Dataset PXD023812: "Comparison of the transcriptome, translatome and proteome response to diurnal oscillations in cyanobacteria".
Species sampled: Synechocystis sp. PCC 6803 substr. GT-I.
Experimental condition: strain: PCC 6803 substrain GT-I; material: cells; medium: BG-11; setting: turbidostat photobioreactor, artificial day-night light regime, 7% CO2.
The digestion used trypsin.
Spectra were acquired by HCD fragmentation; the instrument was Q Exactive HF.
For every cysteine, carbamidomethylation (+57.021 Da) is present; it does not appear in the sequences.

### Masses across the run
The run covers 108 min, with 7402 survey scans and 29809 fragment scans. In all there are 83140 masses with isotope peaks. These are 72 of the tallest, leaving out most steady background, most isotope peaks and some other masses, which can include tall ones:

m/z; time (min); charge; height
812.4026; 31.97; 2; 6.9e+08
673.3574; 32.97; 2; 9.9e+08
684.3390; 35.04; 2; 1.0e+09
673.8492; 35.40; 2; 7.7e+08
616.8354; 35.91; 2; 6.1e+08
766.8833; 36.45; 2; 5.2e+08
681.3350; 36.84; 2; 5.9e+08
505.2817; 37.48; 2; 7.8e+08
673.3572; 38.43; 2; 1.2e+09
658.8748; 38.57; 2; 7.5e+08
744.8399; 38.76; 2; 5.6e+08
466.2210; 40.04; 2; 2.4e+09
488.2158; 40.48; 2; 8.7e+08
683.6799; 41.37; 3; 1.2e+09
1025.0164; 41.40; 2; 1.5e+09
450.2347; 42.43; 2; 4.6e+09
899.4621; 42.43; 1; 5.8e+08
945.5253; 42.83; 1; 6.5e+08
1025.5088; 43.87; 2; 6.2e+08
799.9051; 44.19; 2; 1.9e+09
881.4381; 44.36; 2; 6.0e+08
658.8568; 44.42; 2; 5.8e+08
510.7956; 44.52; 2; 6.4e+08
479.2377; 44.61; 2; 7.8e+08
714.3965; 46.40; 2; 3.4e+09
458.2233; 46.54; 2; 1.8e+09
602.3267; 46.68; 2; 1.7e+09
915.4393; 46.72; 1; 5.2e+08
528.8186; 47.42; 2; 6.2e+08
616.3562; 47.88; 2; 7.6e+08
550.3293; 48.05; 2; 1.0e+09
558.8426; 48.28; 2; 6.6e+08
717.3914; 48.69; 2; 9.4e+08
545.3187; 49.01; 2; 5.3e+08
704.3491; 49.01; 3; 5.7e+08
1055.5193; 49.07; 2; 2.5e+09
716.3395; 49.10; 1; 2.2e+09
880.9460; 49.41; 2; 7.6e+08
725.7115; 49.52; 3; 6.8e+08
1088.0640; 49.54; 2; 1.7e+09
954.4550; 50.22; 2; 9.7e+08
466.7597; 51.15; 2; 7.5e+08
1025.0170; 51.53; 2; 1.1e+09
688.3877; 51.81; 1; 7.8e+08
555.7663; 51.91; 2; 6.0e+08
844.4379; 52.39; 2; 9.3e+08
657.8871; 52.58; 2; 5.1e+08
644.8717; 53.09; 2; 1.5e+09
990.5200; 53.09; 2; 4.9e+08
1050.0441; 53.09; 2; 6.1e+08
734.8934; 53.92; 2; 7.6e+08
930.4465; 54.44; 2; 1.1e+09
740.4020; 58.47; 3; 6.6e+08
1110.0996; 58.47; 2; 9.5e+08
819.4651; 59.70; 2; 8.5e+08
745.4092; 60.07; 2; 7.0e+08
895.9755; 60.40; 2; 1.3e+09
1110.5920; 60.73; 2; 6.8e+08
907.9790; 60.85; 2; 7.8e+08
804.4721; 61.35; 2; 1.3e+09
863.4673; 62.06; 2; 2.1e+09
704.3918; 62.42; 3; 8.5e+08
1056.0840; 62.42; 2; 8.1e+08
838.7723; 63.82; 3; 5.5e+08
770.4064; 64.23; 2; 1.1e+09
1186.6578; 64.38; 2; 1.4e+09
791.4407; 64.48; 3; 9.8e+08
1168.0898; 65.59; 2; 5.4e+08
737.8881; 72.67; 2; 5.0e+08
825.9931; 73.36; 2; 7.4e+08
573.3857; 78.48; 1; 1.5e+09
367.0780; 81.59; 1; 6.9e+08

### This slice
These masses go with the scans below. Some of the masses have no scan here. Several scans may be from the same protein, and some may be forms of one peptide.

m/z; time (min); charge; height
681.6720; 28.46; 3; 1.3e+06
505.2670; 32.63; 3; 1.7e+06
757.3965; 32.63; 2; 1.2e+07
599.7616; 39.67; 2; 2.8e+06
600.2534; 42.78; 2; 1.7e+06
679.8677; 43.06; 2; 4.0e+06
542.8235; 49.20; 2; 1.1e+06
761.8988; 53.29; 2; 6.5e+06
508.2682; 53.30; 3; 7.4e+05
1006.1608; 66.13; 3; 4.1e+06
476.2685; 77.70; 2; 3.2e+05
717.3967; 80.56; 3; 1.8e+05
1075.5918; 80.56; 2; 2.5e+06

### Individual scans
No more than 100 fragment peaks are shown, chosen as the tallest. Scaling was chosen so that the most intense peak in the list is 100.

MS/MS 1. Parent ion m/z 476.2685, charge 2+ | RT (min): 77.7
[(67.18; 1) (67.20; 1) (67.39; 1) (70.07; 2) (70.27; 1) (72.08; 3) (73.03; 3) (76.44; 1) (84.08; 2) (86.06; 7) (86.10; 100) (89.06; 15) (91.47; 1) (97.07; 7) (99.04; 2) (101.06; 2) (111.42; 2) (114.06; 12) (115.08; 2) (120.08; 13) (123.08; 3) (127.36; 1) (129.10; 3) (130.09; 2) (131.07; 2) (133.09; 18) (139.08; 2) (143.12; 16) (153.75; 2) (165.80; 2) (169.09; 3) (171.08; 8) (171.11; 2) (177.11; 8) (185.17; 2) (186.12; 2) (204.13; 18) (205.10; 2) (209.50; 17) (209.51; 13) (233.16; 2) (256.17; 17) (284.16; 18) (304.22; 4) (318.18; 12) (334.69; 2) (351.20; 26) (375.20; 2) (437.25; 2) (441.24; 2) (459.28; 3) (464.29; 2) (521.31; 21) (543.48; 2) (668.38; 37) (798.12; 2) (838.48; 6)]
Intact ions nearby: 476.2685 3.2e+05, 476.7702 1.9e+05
Peak assignments: imm(L/I) (86.10), y6 (668.38), y3 (351.20), y5 (521.31), y2 (204.13), b3 (284.16), a3 (256.17), internal GL-28 (143.12), imm(F) (120.08), b1 (114.06), internal GLF (318.18), b2 (171.08), a1 (86.06), y8 (838.48), y1-18 (129.10), y2-18 (186.12), y4 (464.29), imm(K-17) (84.08), internal GL (171.11), internal FG (205.10), y6^2 (334.69), y1-17 (130.09), internal GLFG (375.20)
Best hit: [Acetyl]-AGLFGLFGK
Confidence: 99%
Source protein: Sll1911 protein (sll1911, P73253)

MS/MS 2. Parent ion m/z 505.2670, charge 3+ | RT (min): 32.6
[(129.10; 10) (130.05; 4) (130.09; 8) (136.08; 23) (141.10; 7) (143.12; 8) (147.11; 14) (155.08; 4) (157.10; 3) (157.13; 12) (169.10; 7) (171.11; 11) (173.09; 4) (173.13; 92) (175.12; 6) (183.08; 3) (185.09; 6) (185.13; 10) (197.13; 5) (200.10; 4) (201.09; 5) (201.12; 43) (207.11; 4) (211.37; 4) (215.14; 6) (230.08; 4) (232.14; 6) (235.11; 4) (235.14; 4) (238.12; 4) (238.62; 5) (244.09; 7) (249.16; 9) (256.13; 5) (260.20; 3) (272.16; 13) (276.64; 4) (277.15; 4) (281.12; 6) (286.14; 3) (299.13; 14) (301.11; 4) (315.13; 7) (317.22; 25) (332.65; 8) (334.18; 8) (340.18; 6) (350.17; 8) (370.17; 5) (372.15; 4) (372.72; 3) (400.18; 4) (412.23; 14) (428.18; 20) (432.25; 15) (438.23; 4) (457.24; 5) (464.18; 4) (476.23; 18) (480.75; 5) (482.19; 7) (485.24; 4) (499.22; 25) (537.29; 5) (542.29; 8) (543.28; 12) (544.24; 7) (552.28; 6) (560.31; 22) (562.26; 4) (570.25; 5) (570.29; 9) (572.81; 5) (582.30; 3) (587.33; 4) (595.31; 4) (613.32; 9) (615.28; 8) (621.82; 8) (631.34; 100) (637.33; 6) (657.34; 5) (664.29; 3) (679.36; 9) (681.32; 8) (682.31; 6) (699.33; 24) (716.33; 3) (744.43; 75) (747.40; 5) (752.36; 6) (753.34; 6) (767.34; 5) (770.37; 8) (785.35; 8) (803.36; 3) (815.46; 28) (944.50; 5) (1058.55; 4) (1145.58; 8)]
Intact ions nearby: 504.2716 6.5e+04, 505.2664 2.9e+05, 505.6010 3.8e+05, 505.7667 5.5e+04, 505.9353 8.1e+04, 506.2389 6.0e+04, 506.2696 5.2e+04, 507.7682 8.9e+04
Peak assignments: y6 (631.34), a2 (173.13), y7 (744.43), b2 (201.12), y8 (815.46), internal PSNEA (499.22), y3 (317.22), b7 (699.33), y5 (560.31), internal PSNE (428.18), y4 (432.25), internal PSN (299.13), y1 (147.11), b3 (272.16), internal AL-28 (157.13), y5-17 (543.28), internal VA (171.11), internal AL (185.13), y1-18 (129.10), b6 (570.29), internal VA-28 (143.12), b8 (770.37), y1-17 (130.09), y5-18 (542.29), y12^2 (621.82), y11 (1145.58), b7-18 (681.32), internal NE (244.09), internal AP-28 (141.10), internal AP (169.10), internal NEA (315.13), b8-17 (753.34), internal PSN-18 (281.12), b7-17 (682.31), internal PS (185.09), b6-18 (552.28), b8-18 (752.36), y9 (944.50), y13^2 (657.34), internal APS (256.13), internal APSN (370.17), internal EA (201.09), internal QDG (301.11), internal AQDG (372.15), internal APS-18 (238.12), b5-18 (438.23), internal EA-28 (173.09), y10 (1058.55), internal AQ (200.10), y7^2 (372.72), internal PS-28 (157.10), internal EA-18 (183.08), internal DGL (286.14), y2 (260.20)
Best hit: TVAPSNEALAQDGLK
Confidence: 99%
Source protein: Probable ketose 3-epimerase (sll1304, P73599)

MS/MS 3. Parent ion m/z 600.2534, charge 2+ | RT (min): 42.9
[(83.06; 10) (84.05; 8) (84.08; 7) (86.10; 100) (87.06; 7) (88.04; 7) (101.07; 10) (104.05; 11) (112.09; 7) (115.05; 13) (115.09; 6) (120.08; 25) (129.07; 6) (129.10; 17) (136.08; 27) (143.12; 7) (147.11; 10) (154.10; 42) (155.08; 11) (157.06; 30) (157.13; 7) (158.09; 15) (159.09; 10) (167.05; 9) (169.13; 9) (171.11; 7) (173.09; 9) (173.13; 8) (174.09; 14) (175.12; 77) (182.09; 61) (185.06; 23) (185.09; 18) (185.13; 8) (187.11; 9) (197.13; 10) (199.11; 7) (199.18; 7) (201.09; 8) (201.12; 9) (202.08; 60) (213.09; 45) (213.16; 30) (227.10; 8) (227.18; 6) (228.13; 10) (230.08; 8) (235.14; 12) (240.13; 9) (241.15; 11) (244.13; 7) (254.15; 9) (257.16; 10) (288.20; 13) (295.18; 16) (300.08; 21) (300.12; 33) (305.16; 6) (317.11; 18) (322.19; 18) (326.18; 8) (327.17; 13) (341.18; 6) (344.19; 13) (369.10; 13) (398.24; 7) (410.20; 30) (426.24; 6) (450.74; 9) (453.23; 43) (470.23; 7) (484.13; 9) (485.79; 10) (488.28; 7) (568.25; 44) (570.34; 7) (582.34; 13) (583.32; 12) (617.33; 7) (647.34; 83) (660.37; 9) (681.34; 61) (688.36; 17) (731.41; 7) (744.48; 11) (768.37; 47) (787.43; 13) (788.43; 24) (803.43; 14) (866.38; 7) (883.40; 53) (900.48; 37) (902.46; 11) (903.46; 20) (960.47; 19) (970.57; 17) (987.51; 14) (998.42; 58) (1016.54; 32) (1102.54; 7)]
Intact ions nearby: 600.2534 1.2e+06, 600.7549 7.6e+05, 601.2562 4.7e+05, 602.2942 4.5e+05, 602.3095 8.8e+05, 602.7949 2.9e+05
Peak assignments: nothing assigned
Best hit: no peptide assigned

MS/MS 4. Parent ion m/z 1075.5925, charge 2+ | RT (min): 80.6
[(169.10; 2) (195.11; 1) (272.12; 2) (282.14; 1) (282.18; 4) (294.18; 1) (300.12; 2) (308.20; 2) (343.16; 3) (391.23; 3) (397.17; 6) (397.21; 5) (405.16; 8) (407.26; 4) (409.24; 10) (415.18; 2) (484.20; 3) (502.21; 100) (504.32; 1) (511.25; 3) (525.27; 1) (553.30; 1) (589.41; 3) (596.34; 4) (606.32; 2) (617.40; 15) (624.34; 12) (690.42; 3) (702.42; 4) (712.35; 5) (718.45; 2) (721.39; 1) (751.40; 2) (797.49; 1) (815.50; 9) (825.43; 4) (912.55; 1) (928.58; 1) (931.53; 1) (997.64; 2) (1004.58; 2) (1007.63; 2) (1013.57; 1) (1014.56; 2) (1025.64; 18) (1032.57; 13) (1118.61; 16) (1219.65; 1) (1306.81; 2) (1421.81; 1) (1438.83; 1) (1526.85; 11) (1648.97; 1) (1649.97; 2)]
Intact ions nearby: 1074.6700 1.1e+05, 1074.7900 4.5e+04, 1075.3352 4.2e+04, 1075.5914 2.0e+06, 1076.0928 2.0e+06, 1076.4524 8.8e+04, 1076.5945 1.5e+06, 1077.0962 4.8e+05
Peak assignments: y5 (502.21), y11 (1118.61), internal PPVLPI (617.40), b11 (1032.57), b7 (624.34), y15 (1526.85), internal PPLT (409.24), y4 (405.16), internal PPSD (397.17), y7 (712.35), internal PAL (282.18), y8 (825.43), a7 (596.34), internal PPVL (407.26), b6 (511.25), b4 (343.16), y5-18 (484.20), internal AP (169.10), b11-18 (1014.56), b3 (272.12), internal LPP (308.20), a11 (1004.58), b17+i (1649.97), b7-18 (606.32), internal PSD (300.12), internal PPVLP (504.32), internal PPS (282.14), b15 (1438.83), b8 (721.39), b17 (1648.97), y12 (1219.65), b10 (931.53), internal PPV (294.18), internal PP (195.11)
Best hit: DVGAPALPPLTPPVLPIPPSDS
Confidence: 99%
Source protein: Sll1949 protein (sll1949, P73819)

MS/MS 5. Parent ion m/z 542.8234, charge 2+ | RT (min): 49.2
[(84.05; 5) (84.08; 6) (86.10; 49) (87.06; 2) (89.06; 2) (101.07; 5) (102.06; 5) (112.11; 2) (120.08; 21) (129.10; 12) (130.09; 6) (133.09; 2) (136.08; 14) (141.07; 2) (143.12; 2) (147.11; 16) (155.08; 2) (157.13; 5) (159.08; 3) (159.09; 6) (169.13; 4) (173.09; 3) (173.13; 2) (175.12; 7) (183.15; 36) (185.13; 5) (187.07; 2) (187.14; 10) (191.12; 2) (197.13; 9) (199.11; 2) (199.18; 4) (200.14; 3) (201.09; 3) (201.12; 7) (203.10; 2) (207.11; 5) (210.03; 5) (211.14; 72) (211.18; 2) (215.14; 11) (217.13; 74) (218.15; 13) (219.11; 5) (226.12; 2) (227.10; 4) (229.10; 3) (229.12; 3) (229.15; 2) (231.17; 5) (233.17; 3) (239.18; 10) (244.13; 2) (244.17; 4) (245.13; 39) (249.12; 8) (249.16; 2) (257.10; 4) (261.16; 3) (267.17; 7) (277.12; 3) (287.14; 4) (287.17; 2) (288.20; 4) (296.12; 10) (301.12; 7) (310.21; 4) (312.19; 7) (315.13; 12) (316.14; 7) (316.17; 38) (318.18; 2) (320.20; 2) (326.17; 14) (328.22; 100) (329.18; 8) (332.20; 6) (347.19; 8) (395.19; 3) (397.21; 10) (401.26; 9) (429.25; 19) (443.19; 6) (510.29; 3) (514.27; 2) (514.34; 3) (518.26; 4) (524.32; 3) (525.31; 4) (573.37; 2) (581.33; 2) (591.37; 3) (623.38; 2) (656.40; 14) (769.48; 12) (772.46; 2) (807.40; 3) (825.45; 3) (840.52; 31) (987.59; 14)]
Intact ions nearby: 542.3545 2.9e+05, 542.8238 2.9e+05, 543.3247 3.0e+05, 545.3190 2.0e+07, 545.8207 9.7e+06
Peak assignments: a2 (217.13), imm(L/I) (86.10), b2 (245.13), b3 (316.17), y8 (840.52), imm(F) (120.08), b4 (429.25), y1 (147.11), internal PVE (326.17), y6 (656.40), y9 (987.59), y2 (218.15), y7 (769.48), y1-18 (129.10), internal PVEA (397.21), a4 (401.26), y3 (347.19), y3-18 (329.18), y2-17 (201.12), internal FAL (332.20), y1-17 (130.09), imm(K-17) (84.08), imm(E) (102.06), imm(E-18) (84.05), internal IPV (310.21), y5-18 (525.31), y2-18 (200.14), b5-18 (524.32)
Best hit: PFALIPVEAK
Confidence: 99%
Source protein: Sll1949 protein (sll1949, P73819)

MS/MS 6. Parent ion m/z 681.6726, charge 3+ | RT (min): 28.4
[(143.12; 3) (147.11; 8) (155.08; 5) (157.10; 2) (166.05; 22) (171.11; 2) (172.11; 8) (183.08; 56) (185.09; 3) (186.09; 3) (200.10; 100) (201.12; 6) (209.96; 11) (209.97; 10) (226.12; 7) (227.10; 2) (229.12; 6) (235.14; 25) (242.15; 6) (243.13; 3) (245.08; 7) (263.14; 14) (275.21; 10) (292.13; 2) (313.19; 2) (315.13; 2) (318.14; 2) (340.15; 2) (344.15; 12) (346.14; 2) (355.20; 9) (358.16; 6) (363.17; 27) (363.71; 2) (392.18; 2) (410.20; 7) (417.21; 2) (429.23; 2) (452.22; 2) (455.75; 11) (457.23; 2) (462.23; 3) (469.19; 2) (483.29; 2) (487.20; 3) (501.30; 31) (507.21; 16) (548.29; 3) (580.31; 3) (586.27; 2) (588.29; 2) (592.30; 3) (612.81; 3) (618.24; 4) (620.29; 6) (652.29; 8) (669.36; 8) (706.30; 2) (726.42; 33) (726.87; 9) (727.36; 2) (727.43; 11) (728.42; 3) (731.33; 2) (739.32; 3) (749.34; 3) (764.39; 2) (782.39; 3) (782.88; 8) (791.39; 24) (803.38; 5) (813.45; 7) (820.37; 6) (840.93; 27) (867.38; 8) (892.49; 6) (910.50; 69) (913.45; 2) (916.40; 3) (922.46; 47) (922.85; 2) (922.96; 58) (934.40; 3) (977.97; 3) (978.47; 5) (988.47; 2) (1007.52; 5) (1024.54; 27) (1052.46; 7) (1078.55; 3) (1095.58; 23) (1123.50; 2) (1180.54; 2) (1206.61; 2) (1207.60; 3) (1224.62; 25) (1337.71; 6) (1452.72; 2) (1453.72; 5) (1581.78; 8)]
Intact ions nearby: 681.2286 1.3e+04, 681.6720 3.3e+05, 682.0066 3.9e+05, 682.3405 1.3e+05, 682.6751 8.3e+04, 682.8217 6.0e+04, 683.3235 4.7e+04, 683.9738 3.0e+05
Peak assignments: b2 (200.10), y8 (910.50), y16^2+i (922.96), b2-17 (183.08), y16^2 (922.46), y6 (726.42), y4 (501.30), y9 (1024.54), y15^2 (840.93), b3 (363.17), y11 (1224.62), internal YV-28 (235.14), y14^2 (791.39), y10 (1095.58), internal YVED (507.21), internal YV (263.14), internal VED (344.15), y8^2 (455.75), y2 (275.21), y13^2 (726.87), y6-17^2 (355.20), y14 (1581.78), y14-17^2 (782.88), y12^2 (669.36), y1 (147.11), a2 (172.11), internal ED (245.08), y7 (813.45), internal PQ (226.12), internal PSPQ (410.20), y12 (1337.71), y4-18^2 (242.15), internal EDI (358.16), y8-18 (892.49), internal VE-28 (201.12), internal VE (229.12), y17-17^2+i (978.47), y9-17 (1007.52), y10-17 (1078.55), internal PS (185.09), b4 (462.23), y10^2 (548.29), y11^2 (612.81), y14-18^2 (782.39), y17-17^2 (977.97), internal PQPEK (580.31), internal AN (186.09), y11-17 (1207.60), internal IE (243.13), internal EDIE (487.20), y6^2 (363.71), y13 (1452.72), internal PQPE (452.22), internal PS-28 (157.10), b6 (706.30), y16-18^2 (913.45), y4-18 (483.29), internal EDI-18 (340.15), internal PE (227.10), internal YVE (392.18), y11-18 (1206.61), internal VEDI (457.23), b3-17 (346.14), internal QY (292.13), internal EAN (315.13)
Best hit: AQYVEDIEANPSPQPEKK
Confidence: 99%
Source protein: Sll1911 protein (sll1911, P73253)

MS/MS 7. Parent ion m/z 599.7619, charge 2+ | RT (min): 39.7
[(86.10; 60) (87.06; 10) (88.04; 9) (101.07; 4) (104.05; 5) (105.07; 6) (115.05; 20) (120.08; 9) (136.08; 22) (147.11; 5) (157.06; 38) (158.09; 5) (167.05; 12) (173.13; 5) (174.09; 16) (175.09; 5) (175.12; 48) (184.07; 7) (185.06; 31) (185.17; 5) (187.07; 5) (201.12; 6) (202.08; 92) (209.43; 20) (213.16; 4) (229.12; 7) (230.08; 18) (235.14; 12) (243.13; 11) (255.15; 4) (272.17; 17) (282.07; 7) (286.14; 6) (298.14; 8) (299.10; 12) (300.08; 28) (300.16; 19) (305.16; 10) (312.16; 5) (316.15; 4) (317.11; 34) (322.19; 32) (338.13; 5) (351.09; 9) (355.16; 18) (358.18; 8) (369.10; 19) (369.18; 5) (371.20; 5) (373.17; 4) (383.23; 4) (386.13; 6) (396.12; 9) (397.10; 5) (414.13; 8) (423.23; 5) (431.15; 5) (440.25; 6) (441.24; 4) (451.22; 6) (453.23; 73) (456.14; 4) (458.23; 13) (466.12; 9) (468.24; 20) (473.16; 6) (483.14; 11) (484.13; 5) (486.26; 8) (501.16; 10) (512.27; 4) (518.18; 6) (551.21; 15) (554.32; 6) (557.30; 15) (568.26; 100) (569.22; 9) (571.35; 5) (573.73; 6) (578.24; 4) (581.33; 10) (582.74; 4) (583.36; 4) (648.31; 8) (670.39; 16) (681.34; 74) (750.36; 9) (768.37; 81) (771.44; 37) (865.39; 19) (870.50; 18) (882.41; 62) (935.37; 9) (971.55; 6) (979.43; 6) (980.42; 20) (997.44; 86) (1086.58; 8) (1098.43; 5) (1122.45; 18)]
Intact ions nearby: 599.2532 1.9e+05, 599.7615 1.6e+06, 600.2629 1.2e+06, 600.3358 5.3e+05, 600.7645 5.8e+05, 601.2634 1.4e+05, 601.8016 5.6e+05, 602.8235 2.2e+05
Peak assignments: y4 (568.26), b2 (202.08), y8 (997.44), y6 (768.37), y5 (681.34), y3 (453.23), y7 (882.41), imm(L/I) (86.10), y1 (175.12), b3 (317.11), y2 (322.19), b2-17 (185.06), b3-17 (300.08), y8-17 (980.42), y7-17 (865.39), internal ND (230.08), a2 (174.09), b3-18 (299.10), imm(N) (87.06), b5-17 (501.16), y2-17 (305.16), y6-18 (750.36), imm(F) (120.08), imm(D) (88.04), b4-17 (414.13), internal SLD-18 (298.14), b2-18 (184.07), internal LD (229.12), b5 (518.18), y8-18 (979.43), internal SL (201.12), imm(M) (104.05), internal SL-28 (173.13), y1-17 (158.09), b4 (431.15), internal SLD (316.15)
Best hit: SNDNSLDMFR
Confidence: 99%
Source protein: Sll1911 protein (sll1911, P73253)

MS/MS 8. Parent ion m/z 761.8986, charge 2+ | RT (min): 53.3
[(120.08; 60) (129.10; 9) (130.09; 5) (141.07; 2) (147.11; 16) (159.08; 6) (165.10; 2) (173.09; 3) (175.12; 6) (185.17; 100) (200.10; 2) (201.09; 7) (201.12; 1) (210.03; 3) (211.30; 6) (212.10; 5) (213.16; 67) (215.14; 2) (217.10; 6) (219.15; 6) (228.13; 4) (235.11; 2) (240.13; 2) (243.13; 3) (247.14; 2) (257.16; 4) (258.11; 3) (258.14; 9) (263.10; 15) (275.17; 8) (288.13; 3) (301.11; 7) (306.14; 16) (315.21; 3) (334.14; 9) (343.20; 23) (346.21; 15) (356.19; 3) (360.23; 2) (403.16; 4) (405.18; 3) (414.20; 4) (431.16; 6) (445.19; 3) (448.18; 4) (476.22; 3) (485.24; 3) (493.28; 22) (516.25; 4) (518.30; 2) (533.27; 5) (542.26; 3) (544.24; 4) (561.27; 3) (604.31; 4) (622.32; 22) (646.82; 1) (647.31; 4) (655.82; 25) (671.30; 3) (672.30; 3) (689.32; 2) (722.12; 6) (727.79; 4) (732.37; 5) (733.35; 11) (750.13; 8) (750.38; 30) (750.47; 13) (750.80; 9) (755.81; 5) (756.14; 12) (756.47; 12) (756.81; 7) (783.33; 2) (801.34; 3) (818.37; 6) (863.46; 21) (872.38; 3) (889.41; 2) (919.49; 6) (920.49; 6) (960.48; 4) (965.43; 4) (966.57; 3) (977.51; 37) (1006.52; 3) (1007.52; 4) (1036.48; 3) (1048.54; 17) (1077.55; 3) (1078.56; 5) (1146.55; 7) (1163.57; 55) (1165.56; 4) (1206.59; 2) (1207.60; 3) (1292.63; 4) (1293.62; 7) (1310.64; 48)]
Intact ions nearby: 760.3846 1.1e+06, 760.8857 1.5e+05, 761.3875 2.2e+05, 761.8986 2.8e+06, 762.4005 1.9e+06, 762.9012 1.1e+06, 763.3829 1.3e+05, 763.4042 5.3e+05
Peak assignments: a2 (185.17), b2 (213.16), imm(F) (120.08), y10 (1163.57), y11 (1310.64), y8 (977.51), y6 (750.38), y11^2 (655.82), y4 (493.28), y5 (622.32), y7 (863.46), y9 (1048.54), y1 (147.11), y3 (346.21), internal FN[Deamidated] (263.10), y6-17 (733.35), internal FN[Deamidated]A (334.14), y2-17 (258.14), y1-18 (129.10), y2 (275.17), y10-17 (1146.55), internal N[Deamidated]AN (301.11), y11-17 (1293.62), internal VF-28 (219.15), y1-17 (130.09), y6-18 (732.37), y2-18 (257.16), y11-17^2 (647.31), y8-17 (960.48), internal N[Deamidated]ANL (414.20), y5-18 (604.31), internal FN[Deamidated]AN (448.18), internal NL (228.13), y11-18 (1292.63), internal QEFA (476.22), internal QEF (405.18), internal NLQ (356.19), internal NLQE (485.24), internal QE (258.11), internal VF (247.14), internal AQ (200.10), internal FN[Deamidated]-28 (235.11), b3 (360.23), y11-18^2 (646.82)
Best hit: LVFN[Deamidated]ANLQEFAQK
Confidence: 99%
Source protein: Slr0326 protein (slr0326, Q55533)

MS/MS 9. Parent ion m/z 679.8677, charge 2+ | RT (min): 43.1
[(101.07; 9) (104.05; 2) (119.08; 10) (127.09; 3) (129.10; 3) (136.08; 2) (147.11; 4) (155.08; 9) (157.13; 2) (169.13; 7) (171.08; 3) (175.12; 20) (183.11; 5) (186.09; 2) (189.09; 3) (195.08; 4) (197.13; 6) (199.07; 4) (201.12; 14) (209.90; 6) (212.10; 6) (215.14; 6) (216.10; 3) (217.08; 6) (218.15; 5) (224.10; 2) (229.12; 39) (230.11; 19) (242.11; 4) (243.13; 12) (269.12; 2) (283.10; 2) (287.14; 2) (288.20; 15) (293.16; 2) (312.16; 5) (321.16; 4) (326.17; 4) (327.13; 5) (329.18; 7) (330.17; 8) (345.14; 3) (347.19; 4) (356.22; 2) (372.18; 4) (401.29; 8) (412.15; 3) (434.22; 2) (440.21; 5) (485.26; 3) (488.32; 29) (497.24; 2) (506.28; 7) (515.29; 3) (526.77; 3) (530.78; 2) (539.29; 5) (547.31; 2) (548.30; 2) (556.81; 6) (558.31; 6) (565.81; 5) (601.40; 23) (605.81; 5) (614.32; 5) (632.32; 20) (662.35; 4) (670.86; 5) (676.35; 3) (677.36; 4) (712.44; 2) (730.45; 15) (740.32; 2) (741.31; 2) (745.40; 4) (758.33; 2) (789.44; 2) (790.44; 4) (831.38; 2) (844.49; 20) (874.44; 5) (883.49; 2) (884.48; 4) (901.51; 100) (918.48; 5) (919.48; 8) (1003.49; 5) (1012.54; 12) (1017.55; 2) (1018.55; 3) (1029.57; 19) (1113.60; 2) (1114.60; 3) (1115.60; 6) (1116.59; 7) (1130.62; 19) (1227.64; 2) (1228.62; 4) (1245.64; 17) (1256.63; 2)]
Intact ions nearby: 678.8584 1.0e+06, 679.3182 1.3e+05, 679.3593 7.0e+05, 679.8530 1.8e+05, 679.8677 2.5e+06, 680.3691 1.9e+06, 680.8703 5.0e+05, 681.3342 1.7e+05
Peak assignments: y8 (901.51), b2 (229.12), y4 (488.32), y5 (601.40), y7 (844.49), y1 (175.12), y9 (1029.57), internal TQ (230.11), y10 (1130.62), y11 (1245.64), y2 (288.20), y6 (730.45), a2 (201.12), internal EL (243.13), y9-17 (1012.54), imm(Q) (101.07), b3 (330.17), y3 (401.29), y9-18^2 (506.28), internal EL-28 (215.14), internal DT (217.08), internal TQ-18 (212.10), y10-18^2 (556.81), internal DTQ-18 (327.13), b3-18 (312.16), y11-18^2 (614.32), b4-18 (440.21), precursor-18^2 (670.86), y10^2 (565.81), y8-17 (884.48), y11-17 (1228.62), internal DT-18 (199.07), internal DTQ (345.14), y9^2 (515.29), internal DT-28 (189.09), y8-18 (883.49), internal TQG (287.14), internal TQG-18 (269.12), y6-18 (712.44), internal QG (186.09), b5-18 (497.24), y10-17 (1113.60), b7 (758.33), y11-18 (1227.64), b7-18 (740.32)
Best hit: IDTQGNELSILR
Confidence: 99%
Source protein: Sll1950 protein (sll1950, P73818)

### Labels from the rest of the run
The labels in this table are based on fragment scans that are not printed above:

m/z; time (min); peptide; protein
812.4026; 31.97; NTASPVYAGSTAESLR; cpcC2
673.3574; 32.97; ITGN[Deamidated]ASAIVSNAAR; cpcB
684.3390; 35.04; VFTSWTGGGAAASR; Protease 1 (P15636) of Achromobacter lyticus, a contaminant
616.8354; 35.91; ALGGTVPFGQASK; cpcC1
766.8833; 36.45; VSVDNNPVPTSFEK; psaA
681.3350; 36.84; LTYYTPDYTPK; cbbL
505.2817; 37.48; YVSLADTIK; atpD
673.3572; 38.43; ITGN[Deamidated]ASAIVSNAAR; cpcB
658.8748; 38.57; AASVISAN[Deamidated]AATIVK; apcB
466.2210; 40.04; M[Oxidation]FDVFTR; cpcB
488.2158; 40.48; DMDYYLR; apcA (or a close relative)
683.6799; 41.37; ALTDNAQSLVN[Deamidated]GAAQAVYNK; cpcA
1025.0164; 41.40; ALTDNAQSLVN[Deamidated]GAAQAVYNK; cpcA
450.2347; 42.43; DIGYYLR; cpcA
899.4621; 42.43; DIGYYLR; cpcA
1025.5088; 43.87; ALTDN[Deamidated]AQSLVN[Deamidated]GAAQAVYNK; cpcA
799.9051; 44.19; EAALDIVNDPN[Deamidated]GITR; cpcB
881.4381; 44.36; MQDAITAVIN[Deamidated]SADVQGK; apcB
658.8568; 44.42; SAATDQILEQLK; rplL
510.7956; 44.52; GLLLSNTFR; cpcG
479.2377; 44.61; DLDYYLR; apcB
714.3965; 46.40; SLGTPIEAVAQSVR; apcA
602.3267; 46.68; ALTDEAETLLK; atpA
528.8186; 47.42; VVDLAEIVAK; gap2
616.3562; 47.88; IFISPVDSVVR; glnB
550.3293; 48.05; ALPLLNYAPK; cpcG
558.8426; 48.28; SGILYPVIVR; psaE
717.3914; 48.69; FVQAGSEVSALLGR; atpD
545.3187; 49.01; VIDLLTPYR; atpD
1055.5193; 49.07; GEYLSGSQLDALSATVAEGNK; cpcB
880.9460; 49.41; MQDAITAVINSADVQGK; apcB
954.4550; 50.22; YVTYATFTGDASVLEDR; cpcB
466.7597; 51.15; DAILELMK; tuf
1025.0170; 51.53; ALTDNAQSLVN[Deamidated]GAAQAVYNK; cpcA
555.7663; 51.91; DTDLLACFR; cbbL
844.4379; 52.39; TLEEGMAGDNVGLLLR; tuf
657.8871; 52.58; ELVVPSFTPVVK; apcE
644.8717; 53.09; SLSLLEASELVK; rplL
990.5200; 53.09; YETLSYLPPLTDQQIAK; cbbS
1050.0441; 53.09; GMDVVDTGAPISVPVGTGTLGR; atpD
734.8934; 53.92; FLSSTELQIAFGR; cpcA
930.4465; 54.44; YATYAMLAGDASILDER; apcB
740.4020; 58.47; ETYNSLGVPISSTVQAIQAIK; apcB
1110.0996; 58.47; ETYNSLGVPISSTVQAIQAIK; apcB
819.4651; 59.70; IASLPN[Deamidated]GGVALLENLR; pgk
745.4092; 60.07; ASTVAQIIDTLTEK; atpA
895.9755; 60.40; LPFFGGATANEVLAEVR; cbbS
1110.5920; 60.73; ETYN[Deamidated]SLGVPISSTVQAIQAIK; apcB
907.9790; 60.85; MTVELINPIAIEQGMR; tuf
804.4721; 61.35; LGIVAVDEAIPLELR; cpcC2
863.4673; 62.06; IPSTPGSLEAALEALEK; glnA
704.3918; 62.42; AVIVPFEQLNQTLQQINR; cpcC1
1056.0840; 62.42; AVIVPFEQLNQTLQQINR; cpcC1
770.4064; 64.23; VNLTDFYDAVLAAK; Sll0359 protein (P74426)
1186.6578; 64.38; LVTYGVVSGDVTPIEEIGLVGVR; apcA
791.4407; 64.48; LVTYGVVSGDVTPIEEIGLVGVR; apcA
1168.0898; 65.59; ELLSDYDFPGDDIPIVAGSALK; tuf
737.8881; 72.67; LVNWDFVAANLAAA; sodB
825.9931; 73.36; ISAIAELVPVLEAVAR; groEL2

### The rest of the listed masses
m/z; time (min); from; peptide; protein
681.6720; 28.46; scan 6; AQYVEDIEANPSPQPEKK; Sll1911 protein (P73253)
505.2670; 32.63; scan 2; TVAPSNEALAQDGLK; sll1304
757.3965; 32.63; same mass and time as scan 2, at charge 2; TVAPSNEALAQDGLK; sll1304
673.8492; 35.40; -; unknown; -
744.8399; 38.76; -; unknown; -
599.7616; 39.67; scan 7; SNDNSLDMFR; Sll1911 protein (P73253)
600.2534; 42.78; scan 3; unknown; -
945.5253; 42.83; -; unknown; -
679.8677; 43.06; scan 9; IDTQGNELSILR; Sll1950 protein (P73818)
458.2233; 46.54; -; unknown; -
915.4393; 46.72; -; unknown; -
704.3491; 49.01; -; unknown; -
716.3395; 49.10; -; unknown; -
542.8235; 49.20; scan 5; PFALIPVEAK; Sll1949 protein (P73819)
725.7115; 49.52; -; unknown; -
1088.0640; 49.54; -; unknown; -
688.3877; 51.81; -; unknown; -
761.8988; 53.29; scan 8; LVFN[Deamidated]ANLQEFAQK; Slr0326 protein (Q55533)
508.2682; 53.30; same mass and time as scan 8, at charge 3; LVFN[Deamidated]ANLQEFAQK; Slr0326 protein (Q55533)
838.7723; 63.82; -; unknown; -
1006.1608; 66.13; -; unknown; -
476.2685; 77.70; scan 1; [Acetyl]-AGLFGLFGK; Sll1911 protein (P73253)
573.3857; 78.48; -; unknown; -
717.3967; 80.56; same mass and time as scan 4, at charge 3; DVGAPALPPLTPPVLPIPPSDS; Sll1949 protein (P73819)
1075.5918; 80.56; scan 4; DVGAPALPPLTPPVLPIPPSDS; Sll1949 protein (P73819)
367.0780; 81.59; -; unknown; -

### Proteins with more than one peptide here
- Scans 1, 6 and 7: 3 peptides of Sll1911 protein (sll1911, P73253). These scans cover residues 2-10, 12-29 and 111-120 of its 128 residues.
- Scans 4 and 5: 2 peptides of Sll1949 protein (sll1949, P73819). These scans cover residues 85-94 and 226-247 of its 247 residues.